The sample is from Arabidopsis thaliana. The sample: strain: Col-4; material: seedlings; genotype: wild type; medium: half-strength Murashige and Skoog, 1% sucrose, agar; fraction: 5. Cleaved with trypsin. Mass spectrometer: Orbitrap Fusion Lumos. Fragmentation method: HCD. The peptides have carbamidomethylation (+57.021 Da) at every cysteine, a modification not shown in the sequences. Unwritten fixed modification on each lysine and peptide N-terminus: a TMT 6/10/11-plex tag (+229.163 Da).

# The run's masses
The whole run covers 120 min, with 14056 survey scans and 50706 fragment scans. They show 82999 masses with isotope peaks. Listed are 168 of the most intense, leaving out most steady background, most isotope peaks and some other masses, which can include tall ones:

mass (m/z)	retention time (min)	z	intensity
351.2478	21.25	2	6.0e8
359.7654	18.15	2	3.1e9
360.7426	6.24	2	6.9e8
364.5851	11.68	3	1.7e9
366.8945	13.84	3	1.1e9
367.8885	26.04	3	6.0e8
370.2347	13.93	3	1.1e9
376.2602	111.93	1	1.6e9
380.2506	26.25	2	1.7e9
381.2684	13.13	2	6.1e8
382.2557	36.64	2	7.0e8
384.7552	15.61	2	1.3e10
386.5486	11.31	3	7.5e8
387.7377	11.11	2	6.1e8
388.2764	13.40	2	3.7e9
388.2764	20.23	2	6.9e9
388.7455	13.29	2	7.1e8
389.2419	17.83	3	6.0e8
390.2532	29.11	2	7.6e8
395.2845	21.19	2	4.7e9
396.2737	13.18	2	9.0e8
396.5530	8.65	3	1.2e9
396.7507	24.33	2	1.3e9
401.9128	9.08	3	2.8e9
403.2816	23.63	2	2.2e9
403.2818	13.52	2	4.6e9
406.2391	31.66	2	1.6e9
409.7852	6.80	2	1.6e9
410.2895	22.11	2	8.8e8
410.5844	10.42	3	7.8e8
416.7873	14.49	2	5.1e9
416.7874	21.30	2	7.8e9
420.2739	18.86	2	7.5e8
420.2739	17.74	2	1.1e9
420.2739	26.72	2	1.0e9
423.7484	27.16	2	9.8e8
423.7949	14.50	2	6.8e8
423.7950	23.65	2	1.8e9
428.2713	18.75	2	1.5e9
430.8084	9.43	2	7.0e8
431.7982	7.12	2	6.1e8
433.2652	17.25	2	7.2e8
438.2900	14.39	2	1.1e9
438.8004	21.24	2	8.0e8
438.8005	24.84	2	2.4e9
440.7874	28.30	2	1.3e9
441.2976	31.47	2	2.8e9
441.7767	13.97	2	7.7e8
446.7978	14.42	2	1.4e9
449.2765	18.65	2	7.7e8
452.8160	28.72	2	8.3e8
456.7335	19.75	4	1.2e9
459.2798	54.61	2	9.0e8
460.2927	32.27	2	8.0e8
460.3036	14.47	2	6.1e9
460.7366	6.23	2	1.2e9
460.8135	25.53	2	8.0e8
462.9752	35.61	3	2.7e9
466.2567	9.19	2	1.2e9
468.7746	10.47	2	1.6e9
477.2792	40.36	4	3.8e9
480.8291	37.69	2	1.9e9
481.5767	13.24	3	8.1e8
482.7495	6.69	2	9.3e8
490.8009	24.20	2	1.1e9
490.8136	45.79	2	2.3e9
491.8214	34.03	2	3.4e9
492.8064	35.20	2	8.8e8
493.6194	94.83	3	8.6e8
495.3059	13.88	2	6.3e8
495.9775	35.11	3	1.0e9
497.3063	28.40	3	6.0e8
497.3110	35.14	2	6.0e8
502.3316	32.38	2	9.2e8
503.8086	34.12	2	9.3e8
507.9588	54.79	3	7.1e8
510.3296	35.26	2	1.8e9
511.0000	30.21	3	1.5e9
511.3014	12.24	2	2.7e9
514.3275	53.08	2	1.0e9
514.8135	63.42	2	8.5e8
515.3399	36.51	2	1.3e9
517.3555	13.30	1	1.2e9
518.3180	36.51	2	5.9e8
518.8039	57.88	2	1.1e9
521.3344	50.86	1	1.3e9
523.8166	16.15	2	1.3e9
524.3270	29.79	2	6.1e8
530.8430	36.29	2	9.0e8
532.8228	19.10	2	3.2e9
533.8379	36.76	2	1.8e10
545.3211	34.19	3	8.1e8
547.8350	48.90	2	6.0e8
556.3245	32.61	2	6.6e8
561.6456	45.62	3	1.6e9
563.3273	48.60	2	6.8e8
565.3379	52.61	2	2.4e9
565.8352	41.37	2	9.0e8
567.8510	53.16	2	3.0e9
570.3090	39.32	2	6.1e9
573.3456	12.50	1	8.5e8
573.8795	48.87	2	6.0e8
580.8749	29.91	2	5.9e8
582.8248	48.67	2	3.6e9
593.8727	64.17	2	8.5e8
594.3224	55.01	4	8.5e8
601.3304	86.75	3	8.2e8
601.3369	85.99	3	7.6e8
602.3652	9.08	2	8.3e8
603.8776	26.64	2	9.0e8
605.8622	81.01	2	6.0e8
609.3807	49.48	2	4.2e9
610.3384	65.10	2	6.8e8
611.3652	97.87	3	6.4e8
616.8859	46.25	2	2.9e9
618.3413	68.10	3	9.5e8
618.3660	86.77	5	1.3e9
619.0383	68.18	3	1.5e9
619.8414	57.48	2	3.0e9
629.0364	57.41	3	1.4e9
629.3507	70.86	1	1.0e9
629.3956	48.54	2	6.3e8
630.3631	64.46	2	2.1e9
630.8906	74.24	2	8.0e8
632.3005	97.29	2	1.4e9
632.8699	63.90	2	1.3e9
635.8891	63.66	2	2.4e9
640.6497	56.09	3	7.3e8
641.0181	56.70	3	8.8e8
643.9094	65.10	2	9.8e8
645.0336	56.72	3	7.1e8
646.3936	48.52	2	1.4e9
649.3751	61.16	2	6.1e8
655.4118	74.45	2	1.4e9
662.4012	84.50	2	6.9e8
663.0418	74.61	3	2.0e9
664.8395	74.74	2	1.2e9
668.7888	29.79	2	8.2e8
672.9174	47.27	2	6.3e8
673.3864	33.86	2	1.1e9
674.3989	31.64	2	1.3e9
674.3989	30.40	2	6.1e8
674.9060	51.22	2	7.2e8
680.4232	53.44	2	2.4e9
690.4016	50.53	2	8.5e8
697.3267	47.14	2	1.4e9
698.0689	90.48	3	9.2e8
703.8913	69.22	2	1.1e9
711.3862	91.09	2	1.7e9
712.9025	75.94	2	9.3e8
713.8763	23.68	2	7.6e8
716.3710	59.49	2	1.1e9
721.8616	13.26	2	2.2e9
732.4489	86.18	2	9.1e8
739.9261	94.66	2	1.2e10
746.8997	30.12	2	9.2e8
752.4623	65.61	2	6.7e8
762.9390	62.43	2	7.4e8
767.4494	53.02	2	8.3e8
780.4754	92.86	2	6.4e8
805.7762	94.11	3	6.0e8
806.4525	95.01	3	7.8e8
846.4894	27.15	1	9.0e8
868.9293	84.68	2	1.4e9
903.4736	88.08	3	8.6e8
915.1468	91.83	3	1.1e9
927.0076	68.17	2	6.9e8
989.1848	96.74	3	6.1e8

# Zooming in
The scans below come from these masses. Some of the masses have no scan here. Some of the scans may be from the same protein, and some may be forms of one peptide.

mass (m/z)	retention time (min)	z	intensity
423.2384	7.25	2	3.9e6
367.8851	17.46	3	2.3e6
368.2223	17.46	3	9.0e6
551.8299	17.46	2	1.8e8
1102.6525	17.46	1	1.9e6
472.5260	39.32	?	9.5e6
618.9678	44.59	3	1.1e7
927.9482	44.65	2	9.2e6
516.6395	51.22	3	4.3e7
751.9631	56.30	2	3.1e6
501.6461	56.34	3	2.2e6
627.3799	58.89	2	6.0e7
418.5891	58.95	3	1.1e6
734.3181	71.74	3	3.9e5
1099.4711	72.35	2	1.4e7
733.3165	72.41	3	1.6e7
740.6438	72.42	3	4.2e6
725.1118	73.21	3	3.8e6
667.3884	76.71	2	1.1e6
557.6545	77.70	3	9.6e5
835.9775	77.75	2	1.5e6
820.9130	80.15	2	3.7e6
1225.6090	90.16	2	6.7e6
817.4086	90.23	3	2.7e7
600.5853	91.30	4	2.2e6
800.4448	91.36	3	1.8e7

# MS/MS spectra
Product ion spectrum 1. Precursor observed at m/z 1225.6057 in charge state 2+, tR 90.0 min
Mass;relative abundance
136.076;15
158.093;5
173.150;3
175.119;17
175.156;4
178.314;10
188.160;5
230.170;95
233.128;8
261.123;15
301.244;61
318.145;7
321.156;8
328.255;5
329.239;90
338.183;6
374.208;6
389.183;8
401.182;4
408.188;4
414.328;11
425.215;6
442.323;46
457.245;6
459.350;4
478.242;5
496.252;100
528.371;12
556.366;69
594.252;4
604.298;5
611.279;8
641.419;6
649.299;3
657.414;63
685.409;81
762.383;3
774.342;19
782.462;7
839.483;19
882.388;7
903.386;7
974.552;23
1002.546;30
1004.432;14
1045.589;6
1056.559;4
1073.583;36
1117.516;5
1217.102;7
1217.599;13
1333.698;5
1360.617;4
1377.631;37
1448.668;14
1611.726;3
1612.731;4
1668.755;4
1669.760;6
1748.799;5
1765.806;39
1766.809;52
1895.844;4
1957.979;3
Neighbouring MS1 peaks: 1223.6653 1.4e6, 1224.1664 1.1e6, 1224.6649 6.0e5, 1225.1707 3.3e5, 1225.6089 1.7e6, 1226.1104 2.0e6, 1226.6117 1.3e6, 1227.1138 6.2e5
Possible identities:
  VLNEPGYAPYITEYDASYR (confident, 99%)
Peak annotations: imm Y 136.08; y1-NH3 158.09; y1 175.12; cleaved tag 230.17; int PY-CO 233.13; int PY 261.12; a1 301.24; int PGY 318.15; y2-NH3 321.16; b1 329.24; y2 338.18; int PYI 374.21; int PGYA 389.18; y3-NH3 408.19; a2 414.33; y3 425.22; b2 442.32; y4-H2O 478.24; y4 496.25; a3 528.37; b3 556.37; y5-NH3 594.25; int PYITE 604.30; y5 611.28; int PGYAPY 649.30; a4 657.41; b4 685.41; y6 774.34; b5 782.46; b6 839.48; y7 903.39; a7 974.55; b7 1002.55; y8 1004.43; a8 1045.59; b8-NH3 1056.56; b8 1073.58; y9 1117.52; parent-NH3^2 1217.10; parent-NH3^2 13C 1217.60; b10 1333.70; y11-NH3 1360.62; y11 1377.63; y12 1448.67; y13 1611.73; y13 13C 1612.73; y14 1668.76; y14 13C 1669.76; y15 1765.81; y15 13C 1766.81

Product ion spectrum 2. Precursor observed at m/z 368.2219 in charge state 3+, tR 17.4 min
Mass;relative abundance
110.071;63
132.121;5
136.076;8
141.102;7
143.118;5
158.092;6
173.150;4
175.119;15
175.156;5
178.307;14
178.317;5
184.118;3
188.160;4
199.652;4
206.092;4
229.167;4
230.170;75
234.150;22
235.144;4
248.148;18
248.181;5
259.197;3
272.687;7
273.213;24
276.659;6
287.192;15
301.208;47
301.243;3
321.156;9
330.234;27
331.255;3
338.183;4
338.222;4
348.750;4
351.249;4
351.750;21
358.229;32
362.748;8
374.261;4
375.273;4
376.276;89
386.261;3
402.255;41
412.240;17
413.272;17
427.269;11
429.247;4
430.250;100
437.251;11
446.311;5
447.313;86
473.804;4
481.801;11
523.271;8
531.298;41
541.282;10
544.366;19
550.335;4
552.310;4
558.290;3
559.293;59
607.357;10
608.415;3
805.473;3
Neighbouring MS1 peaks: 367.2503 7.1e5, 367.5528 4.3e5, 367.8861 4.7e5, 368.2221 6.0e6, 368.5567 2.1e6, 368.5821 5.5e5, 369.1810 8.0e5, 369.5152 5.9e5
Possible identities:
  GAHGIVYR picked at isotope +1 (probable, 90%)
Peak annotations: imm H 110.07; imm Y 136.08; y1-NH3 158.09; y1 175.12; cleaved tag 230.17; b3^2 248.15; a1 259.20; b4^2 276.66; b1 287.19; y2-NH3 321.16; a2 330.23; y2 338.18; b2 358.23; y3 437.25; y4 550.34; b4 552.31; y5 607.36

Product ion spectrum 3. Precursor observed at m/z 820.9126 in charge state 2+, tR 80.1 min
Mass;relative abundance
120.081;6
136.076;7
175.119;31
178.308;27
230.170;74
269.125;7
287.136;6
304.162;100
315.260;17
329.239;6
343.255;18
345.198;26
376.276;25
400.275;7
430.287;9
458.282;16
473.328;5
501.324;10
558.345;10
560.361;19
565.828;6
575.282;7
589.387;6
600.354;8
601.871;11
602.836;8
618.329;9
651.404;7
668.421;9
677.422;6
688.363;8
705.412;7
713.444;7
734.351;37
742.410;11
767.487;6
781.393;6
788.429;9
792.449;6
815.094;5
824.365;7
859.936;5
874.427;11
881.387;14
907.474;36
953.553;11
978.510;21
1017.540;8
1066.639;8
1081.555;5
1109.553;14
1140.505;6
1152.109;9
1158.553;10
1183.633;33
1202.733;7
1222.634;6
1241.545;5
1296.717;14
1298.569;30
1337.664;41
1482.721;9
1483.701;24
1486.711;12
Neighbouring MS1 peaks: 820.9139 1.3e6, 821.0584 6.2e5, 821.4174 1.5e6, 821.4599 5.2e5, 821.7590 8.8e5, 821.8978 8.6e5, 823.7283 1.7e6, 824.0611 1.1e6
Possible identities:
  IGTGFSDAMLDER (confident, 99%)
Peak annotations: imm F 120.08; y1 175.12; cleaved tag 230.17; y2-NH3 287.14; y2 304.16; a1 315.26; b1 343.26; b2 400.28; a3 473.33; b3 501.32; b4 558.35; a5 677.42; b5 705.41; y6 734.35; b6 792.45; b7 907.47; b8 978.51; a9 1081.56; b9 1109.55; y10 1140.51; b10 1222.63; y11 1241.55; y12 1298.57; b11 1337.66
Likely also present: DLPLVGEIPSSER (2+, m/z 820.96): b2 458.28; y5 575.28; b4 668.42; y6 688.36; b5 767.49; y8 874.43; b7 953.55; b8 1066.64; y11 1183.63; y12 1296.72

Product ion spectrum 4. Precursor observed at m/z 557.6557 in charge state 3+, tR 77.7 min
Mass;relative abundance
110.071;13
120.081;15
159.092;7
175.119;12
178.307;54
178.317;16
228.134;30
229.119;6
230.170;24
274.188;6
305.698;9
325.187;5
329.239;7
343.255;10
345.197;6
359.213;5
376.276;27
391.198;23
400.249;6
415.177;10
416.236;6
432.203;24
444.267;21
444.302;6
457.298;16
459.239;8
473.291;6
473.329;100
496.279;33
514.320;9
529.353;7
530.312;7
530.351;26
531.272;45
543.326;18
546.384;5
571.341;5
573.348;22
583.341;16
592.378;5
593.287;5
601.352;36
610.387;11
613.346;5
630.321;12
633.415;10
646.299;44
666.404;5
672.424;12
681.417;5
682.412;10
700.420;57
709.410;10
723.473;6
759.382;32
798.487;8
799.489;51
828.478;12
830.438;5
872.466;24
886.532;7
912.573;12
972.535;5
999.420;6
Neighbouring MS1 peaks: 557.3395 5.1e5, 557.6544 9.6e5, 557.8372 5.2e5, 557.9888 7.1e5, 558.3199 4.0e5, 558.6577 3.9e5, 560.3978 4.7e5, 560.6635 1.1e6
Possible identities:
  VGAGSVVLIDVPCR (confident, 99%)
Peak annotations: y1 175.12; cleaved tag 230.17; b1 329.24; y3-NH3 415.18; y3 432.20; b3 457.30; b4 514.32; y4 531.27; b5-H2O 583.34; b5 601.35; y5 646.30; a6 672.42; b6-H2O 682.41; b6 700.42; y6 759.38; b7 799.49; y7 872.47; b8 912.57

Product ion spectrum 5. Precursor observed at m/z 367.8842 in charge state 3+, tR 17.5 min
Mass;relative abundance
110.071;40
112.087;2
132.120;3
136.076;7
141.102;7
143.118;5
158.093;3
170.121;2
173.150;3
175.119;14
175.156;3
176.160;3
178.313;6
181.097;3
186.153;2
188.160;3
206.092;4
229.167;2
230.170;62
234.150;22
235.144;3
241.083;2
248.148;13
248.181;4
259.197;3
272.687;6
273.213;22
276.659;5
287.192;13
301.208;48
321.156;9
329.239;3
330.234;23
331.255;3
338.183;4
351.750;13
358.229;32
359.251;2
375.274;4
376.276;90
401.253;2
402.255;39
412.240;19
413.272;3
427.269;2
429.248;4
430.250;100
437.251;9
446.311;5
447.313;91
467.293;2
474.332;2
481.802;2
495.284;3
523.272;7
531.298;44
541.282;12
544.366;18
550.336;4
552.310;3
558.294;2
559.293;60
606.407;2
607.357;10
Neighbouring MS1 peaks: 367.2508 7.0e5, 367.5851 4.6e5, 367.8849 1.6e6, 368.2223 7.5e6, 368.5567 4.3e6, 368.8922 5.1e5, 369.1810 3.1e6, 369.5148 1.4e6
Possible identities:
  GAHGIVYR (confident, 99%)
Peak annotations: imm H 110.07; imm R-NH3 112.09; imm Y 136.08; y1-NH3 158.09; y1 175.12; cleaved tag 230.17; b3^2 248.15; a1 259.20; b4^2 276.66; b1 287.19; y2-NH3 321.16; a2 330.23; y2 338.18; b2 358.23; y3 437.25; a3 467.29; b3 495.28; y4 550.34; b4 552.31; y5 607.36

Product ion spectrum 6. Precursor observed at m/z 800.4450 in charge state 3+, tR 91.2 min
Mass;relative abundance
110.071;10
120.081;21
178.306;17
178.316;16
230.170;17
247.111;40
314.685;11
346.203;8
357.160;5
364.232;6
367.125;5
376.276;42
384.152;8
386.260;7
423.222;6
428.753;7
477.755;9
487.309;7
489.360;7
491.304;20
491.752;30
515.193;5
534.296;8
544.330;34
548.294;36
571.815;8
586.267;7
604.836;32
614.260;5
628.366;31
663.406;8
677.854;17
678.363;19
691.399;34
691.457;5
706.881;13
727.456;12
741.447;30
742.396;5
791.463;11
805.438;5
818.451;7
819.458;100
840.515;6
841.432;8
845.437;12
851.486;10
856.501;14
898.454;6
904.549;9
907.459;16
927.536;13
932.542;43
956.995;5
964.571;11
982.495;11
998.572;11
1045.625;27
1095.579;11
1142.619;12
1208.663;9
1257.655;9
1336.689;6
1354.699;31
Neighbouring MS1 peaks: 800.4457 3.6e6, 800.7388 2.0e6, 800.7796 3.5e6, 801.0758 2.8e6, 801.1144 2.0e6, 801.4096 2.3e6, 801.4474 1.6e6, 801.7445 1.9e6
Possible identities:
  GVTGFQILPN(deam)GNMVLHDK (confident, 99%)
Peak annotations: imm H 110.07; imm F 120.08; cleaved tag 230.17; y3^2 314.69; y1 376.28; int PN(deam)GN 384.15; b2 386.26; b3 487.31; y2 491.30; int PN(deam)GNM 515.19; y7-H2O^2 534.30; b4 544.33; y8^2 571.82; int PN(deam)GNMV 614.26; y3 628.37; a5 663.41; y10^2 677.85; b5 691.40; y4 741.45; a6 791.46; b6 819.46; y5 840.52; a7 904.55; b7 932.54; b8 1045.63; y8 1142.62; y9 1257.66; y10-H2O 1336.69; y10 1354.70

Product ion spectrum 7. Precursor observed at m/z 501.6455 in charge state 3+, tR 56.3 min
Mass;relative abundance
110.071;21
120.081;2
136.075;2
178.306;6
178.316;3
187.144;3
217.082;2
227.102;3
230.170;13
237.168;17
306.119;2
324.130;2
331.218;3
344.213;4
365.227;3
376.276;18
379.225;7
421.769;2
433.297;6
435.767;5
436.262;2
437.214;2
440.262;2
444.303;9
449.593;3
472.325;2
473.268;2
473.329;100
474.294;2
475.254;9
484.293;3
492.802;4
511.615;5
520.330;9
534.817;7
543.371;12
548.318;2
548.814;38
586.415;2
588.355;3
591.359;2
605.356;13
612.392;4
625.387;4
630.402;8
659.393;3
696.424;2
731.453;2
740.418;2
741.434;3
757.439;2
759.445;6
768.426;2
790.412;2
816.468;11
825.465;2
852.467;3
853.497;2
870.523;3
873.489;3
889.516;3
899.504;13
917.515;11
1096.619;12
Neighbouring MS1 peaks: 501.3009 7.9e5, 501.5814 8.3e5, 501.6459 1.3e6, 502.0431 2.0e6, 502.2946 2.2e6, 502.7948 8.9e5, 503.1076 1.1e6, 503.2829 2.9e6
Possible identities:
  TIVSEGTLPK (confident, 99%)
Peak annotations: int SE 217.08; cleaved tag 230.17; y2^2 237.17; b1 331.22; y1 376.28; b2 444.30; y2 473.33; b3 543.37; y3 586.42; b4-H2O 612.39; b4 630.40; a5 731.45; b5-H2O 741.43; b5 759.45; b6 816.47; a7 889.52; b7-H2O 899.50; b7 917.52

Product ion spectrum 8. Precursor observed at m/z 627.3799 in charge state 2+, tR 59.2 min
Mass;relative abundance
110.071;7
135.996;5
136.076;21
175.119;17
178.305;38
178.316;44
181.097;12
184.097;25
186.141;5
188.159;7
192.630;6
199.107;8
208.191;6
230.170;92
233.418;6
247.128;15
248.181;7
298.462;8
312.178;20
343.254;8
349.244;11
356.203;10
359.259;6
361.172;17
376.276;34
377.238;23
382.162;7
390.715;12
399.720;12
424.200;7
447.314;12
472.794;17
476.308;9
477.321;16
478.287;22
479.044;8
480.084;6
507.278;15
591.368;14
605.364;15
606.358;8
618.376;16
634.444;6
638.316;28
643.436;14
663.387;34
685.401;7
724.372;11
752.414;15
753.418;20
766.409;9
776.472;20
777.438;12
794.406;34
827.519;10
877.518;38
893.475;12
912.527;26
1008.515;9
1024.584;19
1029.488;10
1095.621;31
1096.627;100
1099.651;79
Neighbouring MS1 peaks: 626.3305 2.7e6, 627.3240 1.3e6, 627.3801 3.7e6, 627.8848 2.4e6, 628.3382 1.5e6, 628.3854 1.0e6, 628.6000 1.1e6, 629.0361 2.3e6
Possible identities:
  FTLGETK (confident, 99%)
Peak annotations: cleaved tag 230.17; a1 349.24; y1 376.28; b1 377.24; y2 477.32; b2 478.29; b3 591.37; parent-H2O^2 618.38; y4 663.39; y5 776.47; b5 777.44; y6 877.52

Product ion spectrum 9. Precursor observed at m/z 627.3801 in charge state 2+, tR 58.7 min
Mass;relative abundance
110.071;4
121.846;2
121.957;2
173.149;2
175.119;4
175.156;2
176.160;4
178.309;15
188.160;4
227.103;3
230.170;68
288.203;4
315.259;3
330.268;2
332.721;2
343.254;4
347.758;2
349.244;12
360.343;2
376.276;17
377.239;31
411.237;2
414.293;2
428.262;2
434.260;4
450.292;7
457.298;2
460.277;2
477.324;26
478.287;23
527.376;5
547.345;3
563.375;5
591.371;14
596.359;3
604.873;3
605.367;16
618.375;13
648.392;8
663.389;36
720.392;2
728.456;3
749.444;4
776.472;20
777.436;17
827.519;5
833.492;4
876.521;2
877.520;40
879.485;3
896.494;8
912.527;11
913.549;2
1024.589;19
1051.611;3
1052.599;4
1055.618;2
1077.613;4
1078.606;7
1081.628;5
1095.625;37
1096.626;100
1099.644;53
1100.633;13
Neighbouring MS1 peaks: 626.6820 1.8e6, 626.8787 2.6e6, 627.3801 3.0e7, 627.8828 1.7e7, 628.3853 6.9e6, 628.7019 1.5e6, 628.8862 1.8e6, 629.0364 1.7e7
The same precursor as scan 8. Recurring here: scan 8's b2, b3, b5, y1, y2, y4, y5 and y6.
Possible identities:
  FTLGETK (confident, 99%)
Peak annotations: cleaved tag 230.17; a1 349.24; y1 376.28; b1 377.24; a2 450.29; b2-H2O 460.28; y2 477.32; b2 478.29; a3 563.38; b3 591.37; parent-H2O^2 618.38; b4 648.39; y4 663.39; a5 749.44; y5 776.47; b5 777.44; y6 877.52

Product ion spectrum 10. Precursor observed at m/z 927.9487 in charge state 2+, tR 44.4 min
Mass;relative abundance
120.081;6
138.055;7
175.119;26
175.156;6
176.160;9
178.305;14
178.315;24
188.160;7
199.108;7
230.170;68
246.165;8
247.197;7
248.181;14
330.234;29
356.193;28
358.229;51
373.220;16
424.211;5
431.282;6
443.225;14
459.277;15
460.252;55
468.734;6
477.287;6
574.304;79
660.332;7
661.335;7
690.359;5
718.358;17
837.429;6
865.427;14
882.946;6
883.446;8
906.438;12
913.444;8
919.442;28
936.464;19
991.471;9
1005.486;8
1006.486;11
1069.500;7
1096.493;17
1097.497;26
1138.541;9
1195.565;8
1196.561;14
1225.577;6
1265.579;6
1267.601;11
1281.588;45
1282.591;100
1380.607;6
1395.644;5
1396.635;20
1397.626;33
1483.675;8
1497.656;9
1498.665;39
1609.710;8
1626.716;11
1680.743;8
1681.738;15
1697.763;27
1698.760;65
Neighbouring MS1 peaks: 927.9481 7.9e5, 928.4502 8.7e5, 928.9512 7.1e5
Possible identities:
  QTDGSFACVAESPTR (confident, 98%)
Peak annotations: imm F 120.08; y1 175.12; int PT 199.11; cleaved tag 230.17; a1 330.23; y3-NH3 356.19; b1 358.23; y3 373.22; a2 431.28; y4-NH3 443.23; b2 459.28; y4 460.25; b3 574.30; y6 660.33; a5 690.36; b5 718.36; a6 837.43; b6 865.43; b7 936.46; b8 1096.49; b9 1195.57; y12 1281.59; b11 1395.64; y14 1497.66

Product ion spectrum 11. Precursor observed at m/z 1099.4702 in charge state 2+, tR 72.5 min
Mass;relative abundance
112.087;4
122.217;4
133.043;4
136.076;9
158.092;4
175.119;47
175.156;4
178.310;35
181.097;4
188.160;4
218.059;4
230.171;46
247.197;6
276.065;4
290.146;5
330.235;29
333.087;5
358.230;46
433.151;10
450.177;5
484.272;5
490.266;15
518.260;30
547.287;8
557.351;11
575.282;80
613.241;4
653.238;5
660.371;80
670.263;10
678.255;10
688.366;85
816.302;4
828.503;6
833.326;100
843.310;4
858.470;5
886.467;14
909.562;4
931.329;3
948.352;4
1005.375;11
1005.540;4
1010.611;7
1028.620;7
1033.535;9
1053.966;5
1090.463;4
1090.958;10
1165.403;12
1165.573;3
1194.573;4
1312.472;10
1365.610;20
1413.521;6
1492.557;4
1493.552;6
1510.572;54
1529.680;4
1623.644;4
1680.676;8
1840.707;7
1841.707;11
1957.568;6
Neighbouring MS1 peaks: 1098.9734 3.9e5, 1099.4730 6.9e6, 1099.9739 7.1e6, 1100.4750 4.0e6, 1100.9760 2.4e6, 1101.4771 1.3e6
Possible identities:
  QCGLPTFCGDYGYCDR (confident, 99%)
Peak annotations: imm R-NH3 112.09; imm C(cam) 133.04; imm Y 136.08; y1-NH3 158.09; y1 175.12; int CG 218.06; cleaved tag 230.17; int CD 276.07; y2 290.15; a1 330.24; int CGD 333.09; b1 358.23; y3-NH3 433.15; y3 450.18; a2 490.27; b2 518.26; a3 547.29; b3 575.28; y4 613.24; y5-NH3 653.24; a4 660.37; y5 670.26; int PTFCGD 678.26; b4 688.37; y6-NH3 816.30; y6 833.33; a6 858.47; b6 886.47; y7-NH3 931.33; y7 948.35; y8 1005.38; a7 1005.54; b7 1033.54; parent-H2O^2 1090.46; parent-NH3^2 1090.96; y9 1165.40; y10 1312.47; b10 1365.61; y11 1413.52; y12-H2O 1492.56; y12-NH3 1493.55; y12 1510.57; y14 1680.68; y15 1840.71; y15 13C 1841.71

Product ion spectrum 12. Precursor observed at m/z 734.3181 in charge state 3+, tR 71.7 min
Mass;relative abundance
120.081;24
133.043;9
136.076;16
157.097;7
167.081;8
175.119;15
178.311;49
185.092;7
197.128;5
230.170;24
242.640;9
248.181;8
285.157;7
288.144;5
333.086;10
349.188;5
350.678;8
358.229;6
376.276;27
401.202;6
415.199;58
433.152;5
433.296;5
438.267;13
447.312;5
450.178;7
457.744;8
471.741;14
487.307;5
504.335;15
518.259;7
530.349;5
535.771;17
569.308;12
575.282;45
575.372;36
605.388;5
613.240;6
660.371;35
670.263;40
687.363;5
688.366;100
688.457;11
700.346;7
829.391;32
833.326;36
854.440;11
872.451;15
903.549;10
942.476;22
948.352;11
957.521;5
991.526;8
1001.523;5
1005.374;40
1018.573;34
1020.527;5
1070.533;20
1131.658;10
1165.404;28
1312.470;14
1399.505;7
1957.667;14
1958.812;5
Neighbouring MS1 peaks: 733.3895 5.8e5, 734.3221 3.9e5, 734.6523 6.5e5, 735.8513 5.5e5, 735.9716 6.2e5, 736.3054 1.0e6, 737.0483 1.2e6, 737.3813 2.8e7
Possible identities:
  QCGLPTFCGDYGYCDR picked at isotope +3 (confident, 99%)
Peak annotations: imm F 120.08; imm C(cam) 133.04; imm Y 136.08; y1 175.12; cleaved tag 230.17; int CGD 333.09; b1 358.23; y3-NH3 433.15; y3 450.18; b2 518.26; b3 575.28; y4 613.24; a4 660.37; y5 670.26; b4 688.37; y6 833.33; y7 948.35; y8 1005.37; y9 1165.40; y10 1312.47

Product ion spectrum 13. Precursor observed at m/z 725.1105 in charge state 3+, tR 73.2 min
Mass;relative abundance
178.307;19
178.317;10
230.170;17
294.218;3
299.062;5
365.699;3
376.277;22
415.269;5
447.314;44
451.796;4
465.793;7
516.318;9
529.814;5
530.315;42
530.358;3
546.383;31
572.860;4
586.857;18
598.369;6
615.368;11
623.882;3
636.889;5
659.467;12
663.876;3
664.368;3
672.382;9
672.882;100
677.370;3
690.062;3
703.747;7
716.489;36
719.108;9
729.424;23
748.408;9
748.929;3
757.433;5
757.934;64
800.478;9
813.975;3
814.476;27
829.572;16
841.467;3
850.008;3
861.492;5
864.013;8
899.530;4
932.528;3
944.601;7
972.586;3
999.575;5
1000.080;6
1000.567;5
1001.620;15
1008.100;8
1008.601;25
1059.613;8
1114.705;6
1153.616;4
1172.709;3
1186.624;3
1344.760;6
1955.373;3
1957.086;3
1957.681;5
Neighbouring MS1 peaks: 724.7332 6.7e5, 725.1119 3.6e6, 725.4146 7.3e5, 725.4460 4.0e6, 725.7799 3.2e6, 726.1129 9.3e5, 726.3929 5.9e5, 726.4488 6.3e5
Possible identities:
  KQNTELGDLGLVAK (confident, 99%)
Peak annotations: cleaved tag 230.17; b1^2 294.22; y1 376.28; b3^2 415.27; y2 447.31; b4^2 465.79; b5^2 530.32; y3 546.38; b6^2 586.86; b7^2 615.37; y4 659.47; b8-H2O^2 663.88; b8-NH3^2 664.37; b8^2 672.88; y5 716.49; parent-H2O^3 719.11; b9^2 729.42; b10-H2O^2 748.93; b10^2 757.93; b11^2 814.48; y6 829.57; b12^2 864.01; b13^2 899.53; y7 944.60; y8 1001.62; b5 1059.61; y9 1114.71; b6 1172.71; b8 1344.76
Likely also present: TSTASAIASPSQGWPVINR (3+, m/z 724.73): y5 598.37; b5 677.37; b6 748.41; y7 841.47; b7 861.49; b8 932.53; y10 1153.62

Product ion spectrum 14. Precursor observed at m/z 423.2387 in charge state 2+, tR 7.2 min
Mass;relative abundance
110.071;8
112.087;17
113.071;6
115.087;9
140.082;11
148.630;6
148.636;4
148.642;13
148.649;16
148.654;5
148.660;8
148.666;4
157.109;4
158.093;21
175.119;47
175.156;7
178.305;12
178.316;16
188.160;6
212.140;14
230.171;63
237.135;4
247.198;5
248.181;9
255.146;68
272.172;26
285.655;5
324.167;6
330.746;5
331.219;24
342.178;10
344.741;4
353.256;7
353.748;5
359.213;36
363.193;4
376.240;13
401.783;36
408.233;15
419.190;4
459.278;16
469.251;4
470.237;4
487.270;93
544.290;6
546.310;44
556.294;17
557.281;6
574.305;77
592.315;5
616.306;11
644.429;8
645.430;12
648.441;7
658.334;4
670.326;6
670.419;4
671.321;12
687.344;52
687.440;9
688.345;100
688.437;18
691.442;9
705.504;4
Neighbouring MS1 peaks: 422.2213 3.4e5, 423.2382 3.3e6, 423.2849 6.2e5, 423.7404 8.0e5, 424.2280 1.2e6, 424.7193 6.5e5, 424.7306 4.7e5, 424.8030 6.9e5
Possible identities: none found

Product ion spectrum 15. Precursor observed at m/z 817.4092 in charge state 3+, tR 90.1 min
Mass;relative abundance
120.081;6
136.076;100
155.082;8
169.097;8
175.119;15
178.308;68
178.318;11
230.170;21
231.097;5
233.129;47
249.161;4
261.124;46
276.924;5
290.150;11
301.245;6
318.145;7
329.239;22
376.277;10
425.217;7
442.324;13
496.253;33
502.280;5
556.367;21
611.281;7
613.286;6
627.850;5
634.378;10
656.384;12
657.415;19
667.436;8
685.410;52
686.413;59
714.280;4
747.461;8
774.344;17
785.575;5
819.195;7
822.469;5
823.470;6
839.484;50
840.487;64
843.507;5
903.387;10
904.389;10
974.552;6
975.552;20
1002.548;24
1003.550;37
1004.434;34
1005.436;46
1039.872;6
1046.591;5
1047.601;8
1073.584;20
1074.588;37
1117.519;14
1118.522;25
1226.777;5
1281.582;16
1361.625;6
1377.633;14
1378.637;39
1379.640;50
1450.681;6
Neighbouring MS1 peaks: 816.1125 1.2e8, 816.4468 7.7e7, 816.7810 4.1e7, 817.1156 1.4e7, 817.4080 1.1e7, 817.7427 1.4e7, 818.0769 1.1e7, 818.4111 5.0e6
The same neutral mass as scan 1, at another charge and at about the same time. Recurring here: that scan's y3, y4, y5, y6, y7, y8, y9 and y11.
Possible identities:
  VLNEPGYAPYITEYDASYR (confident, 99%)
Peak annotations: imm Y 136.08; y1 175.12; cleaved tag 230.17; a1 301.25; int PGY 318.15; b1 329.24; y3 425.22; b2 442.32; y4 496.25; b3 556.37; y5 611.28; a4 657.42; b4 685.41; y6 774.34; b6 839.48; y7 903.39; y7 13C 904.39; a7 974.55; b7 1002.55; y8 1004.43; b8 1073.58; y9 1117.52; y11 1377.63

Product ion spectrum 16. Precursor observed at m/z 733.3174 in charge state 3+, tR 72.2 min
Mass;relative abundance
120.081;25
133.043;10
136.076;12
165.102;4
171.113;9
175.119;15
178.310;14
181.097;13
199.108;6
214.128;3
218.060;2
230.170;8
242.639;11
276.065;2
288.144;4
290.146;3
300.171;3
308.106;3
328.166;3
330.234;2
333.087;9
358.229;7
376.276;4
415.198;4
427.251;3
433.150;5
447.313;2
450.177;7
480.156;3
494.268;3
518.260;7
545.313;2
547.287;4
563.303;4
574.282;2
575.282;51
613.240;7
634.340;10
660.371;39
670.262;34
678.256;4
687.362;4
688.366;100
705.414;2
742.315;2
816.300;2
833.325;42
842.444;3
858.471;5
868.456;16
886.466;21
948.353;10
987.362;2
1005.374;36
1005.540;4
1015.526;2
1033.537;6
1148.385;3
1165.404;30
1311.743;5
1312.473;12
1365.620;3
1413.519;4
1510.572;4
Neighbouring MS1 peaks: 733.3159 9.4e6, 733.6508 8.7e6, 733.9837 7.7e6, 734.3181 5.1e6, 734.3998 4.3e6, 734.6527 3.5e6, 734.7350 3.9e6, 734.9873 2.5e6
The same neutral mass as scan 11, in a different charge state and at about the same time. Recurring here: that scan's y5, y6, y7, y8, y9, y10, y11 and y12.
Possible identities:
  QCGLPTFCGDYGYCDR (confident, 99%)
Peak annotations: imm F 120.08; imm C(cam) 133.04; imm Y 136.08; int GL 171.11; y1 175.12; int PT-H2O 181.10; int PT 199.11; int CG 218.06; cleaved tag 230.17; int CD 276.07; y2 290.15; int FC 308.11; a1 330.23; int CGD 333.09; b1 358.23; y3-NH3 433.15; y3 450.18; int FCGD 480.16; b2 518.26; a3 547.29; b3 575.28; y4 613.24; a4 660.37; y5 670.26; int PTFCGD 678.26; b4 688.37; y6-NH3 816.30; y6 833.33; a6 858.47; b6-H2O 868.46; b6 886.47; y7 948.35; y8-H2O 987.36; y8 1005.37; a7 1005.54; b7-H2O 1015.53; b7 1033.54; y9-NH3 1148.39; y9 1165.40; y10 1312.47; b10 1365.62; y11 1413.52; y12 1510.57

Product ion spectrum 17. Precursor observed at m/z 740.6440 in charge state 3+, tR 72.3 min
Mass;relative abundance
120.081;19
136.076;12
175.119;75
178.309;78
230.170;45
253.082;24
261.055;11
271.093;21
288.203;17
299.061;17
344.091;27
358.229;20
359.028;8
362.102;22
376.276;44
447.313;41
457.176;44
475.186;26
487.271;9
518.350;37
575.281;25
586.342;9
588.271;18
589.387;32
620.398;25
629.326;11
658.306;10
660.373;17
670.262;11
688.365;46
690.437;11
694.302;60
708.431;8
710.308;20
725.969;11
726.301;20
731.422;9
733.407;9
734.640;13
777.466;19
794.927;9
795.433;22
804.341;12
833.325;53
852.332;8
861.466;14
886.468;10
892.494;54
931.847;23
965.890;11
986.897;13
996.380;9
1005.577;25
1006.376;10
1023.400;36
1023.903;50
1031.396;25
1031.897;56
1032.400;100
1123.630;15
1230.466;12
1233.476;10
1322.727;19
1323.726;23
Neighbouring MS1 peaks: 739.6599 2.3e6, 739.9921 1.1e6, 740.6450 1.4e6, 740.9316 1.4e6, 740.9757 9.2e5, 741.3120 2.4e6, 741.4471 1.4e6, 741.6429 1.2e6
Possible identities:
  QCGLPTFCGDYGYCDR with a sodium ion in place of a proton (+21.982 Da); the site is not settled (possible, 40%)
Peak annotations: imm F 120.08; imm Y 136.08; y1 175.12; cleaved tag 230.17; b1 358.23; b3 575.28; a4 660.37; y5 670.26; b4 688.37; parent-H2O^3 734.64; y6 833.33; b6 886.47; y15^2 931.85

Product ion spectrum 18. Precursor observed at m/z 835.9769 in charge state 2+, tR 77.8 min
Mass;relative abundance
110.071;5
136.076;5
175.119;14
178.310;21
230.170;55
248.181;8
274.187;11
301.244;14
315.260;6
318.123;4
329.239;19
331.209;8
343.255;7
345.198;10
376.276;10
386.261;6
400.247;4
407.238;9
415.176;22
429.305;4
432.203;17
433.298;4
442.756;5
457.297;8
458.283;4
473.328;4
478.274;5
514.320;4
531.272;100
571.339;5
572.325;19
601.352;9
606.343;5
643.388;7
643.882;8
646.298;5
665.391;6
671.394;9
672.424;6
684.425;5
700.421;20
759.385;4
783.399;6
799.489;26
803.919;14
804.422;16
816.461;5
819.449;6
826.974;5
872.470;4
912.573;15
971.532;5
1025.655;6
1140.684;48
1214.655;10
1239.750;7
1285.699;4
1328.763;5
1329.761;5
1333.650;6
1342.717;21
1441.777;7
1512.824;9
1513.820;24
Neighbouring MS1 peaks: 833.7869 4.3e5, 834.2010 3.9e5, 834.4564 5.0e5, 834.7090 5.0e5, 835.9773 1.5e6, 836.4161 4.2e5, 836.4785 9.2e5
Same neutral mass as scan 4, at another charge and at about the same time. The peaks in common include scan 4's b7, b8, y1, y3, y4, y5, y6 and y7.
Possible identities:
  VGAGSVVLIDVPCR (confident, 99%)
Peak annotations: y1 175.12; cleaved tag 230.17; a1 301.24; y2-NH3 318.12; b1 329.24; b2 386.26; y3-NH3 415.18; a3 429.31; y3 432.20; b3 457.30; b4 514.32; y4 531.27; b5 601.35; y5 646.30; a6 672.42; b6 700.42; y6 759.39; b7 799.49; parent-H2O^2 826.97; y7 872.47; b8 912.57; y8 971.53; b9 1025.66; b10 1140.68; y11 1214.66; b11 1239.75; y12 1285.70; y13 1342.72

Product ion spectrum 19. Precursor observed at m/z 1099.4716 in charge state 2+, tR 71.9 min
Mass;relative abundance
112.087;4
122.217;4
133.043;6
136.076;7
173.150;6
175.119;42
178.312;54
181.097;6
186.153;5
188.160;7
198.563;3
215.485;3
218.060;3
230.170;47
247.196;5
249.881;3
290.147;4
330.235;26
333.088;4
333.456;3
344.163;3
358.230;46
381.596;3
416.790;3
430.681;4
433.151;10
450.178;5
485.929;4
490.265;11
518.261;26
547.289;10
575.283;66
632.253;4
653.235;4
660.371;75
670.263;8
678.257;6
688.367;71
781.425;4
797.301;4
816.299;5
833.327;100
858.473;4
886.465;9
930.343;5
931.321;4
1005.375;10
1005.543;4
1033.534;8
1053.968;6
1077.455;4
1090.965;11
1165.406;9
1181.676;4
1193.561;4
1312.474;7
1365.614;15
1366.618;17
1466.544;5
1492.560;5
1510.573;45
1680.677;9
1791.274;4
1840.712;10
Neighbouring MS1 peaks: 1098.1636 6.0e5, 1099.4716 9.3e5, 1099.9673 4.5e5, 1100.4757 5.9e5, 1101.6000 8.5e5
Same neutral mass as scan 16, at another charge and at about the same time. Recurring here: scan 16's y2, y3, y5, y6, y8, y9, y10 and y12.
Possible identities:
  QCGLPTFCGDYGYCDR (confident, 99%)
Peak annotations: imm R-NH3 112.09; imm C(cam) 133.04; imm Y 136.08; y1 175.12; int CG 218.06; cleaved tag 230.17; y2 290.15; a1 330.24; int CGD 333.09; b1 358.23; y3-NH3 433.15; y3 450.18; a2 490.27; b2 518.26; a3 547.29; b3 575.28; y5-NH3 653.24; a4 660.37; y5 670.26; int PTFCGD 678.26; b4 688.37; y6-NH3 816.30; y6 833.33; a6 858.47; b6 886.47; y7-H2O 930.34; y7-NH3 931.32; y8 1005.38; a7 1005.54; b7 1033.53; parent-NH3^2 1090.97; y9 1165.41; b8 1193.56; y10 1312.47; b10 1365.61; b10 13C 1366.62; y12-H2O 1492.56; y12 1510.57; y14 1680.68; y15 1840.71

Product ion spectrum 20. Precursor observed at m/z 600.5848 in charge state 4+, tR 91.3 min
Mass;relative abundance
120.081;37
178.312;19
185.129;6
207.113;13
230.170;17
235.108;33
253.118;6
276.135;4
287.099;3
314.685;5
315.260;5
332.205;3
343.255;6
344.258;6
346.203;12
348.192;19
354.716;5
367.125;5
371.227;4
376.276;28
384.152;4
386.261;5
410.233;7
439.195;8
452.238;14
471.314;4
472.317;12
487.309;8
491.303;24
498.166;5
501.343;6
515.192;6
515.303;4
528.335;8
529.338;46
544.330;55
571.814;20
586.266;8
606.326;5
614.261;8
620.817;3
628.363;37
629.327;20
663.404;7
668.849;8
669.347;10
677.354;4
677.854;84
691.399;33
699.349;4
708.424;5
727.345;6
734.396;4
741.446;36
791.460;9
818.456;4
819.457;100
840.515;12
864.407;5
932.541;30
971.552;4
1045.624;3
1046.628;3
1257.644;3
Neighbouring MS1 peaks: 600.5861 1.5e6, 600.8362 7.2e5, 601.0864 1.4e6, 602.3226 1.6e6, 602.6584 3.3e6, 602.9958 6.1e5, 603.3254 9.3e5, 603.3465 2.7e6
Same neutral mass as scan 6, at another charge and at about the same time. The peaks in common include scan 6's y2, y3, y3^2, y4, y5, y8^2, y9 and y10^2.
Possible identities:
  GVTGFQILPN(deam)GNMVLHDK (confident, 98%)
Peak annotations: imm F 120.08; cleaved tag 230.17; int FQ 276.14; int N(deam)GN 287.10; y3^2 314.69; y4^2 371.23; y1 376.28; int PN(deam)GN 384.15; b2 386.26; y10^3 452.24; b3 487.31; y2 491.30; int PN(deam)GNM 515.19; b4 544.33; y8^2 571.81; int PN(deam)GNMV 614.26; y9-NH3^2 620.82; y3 628.36; y9^2 629.33; a5 663.40; y10-H2O^2 668.85; y10-NH3^2 669.35; y10^2 677.85; b5 691.40; y11^2 734.40; y4 741.45; a6 791.46; b6 819.46; y5 840.52; b7 932.54; y6 971.55; b8 1045.62; b8 13C 1046.63; y9 1257.64

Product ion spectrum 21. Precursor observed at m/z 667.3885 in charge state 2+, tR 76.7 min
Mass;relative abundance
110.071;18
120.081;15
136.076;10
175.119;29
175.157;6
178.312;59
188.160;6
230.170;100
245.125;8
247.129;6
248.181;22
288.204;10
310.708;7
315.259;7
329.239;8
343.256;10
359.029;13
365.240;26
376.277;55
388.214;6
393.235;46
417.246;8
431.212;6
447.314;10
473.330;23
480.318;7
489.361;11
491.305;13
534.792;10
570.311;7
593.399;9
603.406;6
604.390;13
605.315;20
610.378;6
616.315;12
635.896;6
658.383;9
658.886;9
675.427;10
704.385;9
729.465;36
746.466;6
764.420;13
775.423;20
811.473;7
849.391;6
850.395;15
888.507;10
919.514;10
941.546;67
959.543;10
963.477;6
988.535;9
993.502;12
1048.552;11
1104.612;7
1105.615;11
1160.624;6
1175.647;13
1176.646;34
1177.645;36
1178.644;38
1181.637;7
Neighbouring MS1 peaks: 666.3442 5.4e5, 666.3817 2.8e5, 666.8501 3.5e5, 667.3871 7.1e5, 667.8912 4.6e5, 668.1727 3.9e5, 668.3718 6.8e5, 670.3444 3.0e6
Possible identities:
  YPDVALALSR (confident, 99%)
Peak annotations: imm Y 136.08; y1 175.12; cleaved tag 230.17; y2-NH3 245.13; y7^2 365.24; b1 393.24; b3 605.32; parent-H2O^2 658.38; parent-H2O^2 13C 658.89; b4 704.39; y7 729.47; b5 775.42; b6 888.51; y9 941.55; b7 959.54

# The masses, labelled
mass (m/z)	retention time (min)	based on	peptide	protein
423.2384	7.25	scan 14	no label	-
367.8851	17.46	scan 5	GAHGIVYR	non-specific serine/threonine protein kinase (A0A7G2E5H7)
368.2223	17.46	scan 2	GAHGIVYR picked at isotope +1	non-specific serine/threonine protein kinase (A0A7G2E5H7)
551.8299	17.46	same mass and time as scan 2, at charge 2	GAHGIVYR picked at isotope +1	non-specific serine/threonine protein kinase (A0A7G2E5H7)
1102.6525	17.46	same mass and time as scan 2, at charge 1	GAHGIVYR picked at isotope +1	non-specific serine/threonine protein kinase (A0A7G2E5H7)
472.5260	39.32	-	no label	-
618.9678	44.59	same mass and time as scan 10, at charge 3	QTDGSFACVAESPTR	non-specific serine/threonine protein kinase (A0A7G2E5H7)
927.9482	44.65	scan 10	QTDGSFACVAESPTR	non-specific serine/threonine protein kinase (A0A7G2E5H7)
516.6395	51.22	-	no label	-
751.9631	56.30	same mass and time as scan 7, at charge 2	TIVSEGTLPK	LIG1
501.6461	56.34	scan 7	TIVSEGTLPK	LIG1
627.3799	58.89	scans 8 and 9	FTLGETK	non-specific serine/threonine protein kinase (A0A7G2E5H7)
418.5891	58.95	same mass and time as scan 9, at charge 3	FTLGETK	non-specific serine/threonine protein kinase (A0A7G2E5H7)
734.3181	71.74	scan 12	QCGLPTFCGDYGYCDR picked at isotope +3	At1g78820
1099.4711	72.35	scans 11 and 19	QCGLPTFCGDYGYCDR	At1g78820
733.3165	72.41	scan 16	QCGLPTFCGDYGYCDR	At1g78820
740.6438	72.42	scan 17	QCGLPTFCGDYGYCDR with a sodium ion in place of a proton (+21.982 Da) (unlocalised) (only a guess)	At1g78820, if the peptide is right
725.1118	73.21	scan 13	KQNTELGDLGLVAK	LIG1
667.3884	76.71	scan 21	YPDVALALSR	LIG1
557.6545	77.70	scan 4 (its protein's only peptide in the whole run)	VGAGSVVLIDVPCR	SAT5 (rests on one peptide)
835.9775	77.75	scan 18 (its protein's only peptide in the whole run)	VGAGSVVLIDVPCR	SAT5 (rests on one peptide)
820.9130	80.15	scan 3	IGTGFSDAMLDER	LIG1
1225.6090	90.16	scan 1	VLNEPGYAPYITEYDASYR	At1g78820
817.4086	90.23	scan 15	VLNEPGYAPYITEYDASYR	At1g78820
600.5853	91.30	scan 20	GVTGFQILPN(deam)GNMVLHDK	At1g78820
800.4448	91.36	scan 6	GVTGFQILPN(deam)GNMVLHDK	At1g78820

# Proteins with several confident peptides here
- Scans 1, 6, 11, 12, 15, 16, 19 and 20: 3 peptides of EP1-like glycoprotein 1 (At1g78820, Q9ZVA1). These scans cover residues 32-50, 136-153 and 331-346 of its 455 residues. Scan 17 may belong here too.
- Scans 2, 5, 8, 9 and 10: 3 peptides of non-specific serine/threonine protein kinase (AT9943_LOCUS5353, A0A7G2E5H7). These scans cover residues 293-314 and 1697-1704 of its 2180 residues.
- Scans 3, 7, 13 and 21: 4 peptides of DNA ligase 1 (LIG1, Q42572). These scans cover residues 97-106, 259-272, 474-483 and 672-684 of its 790 residues.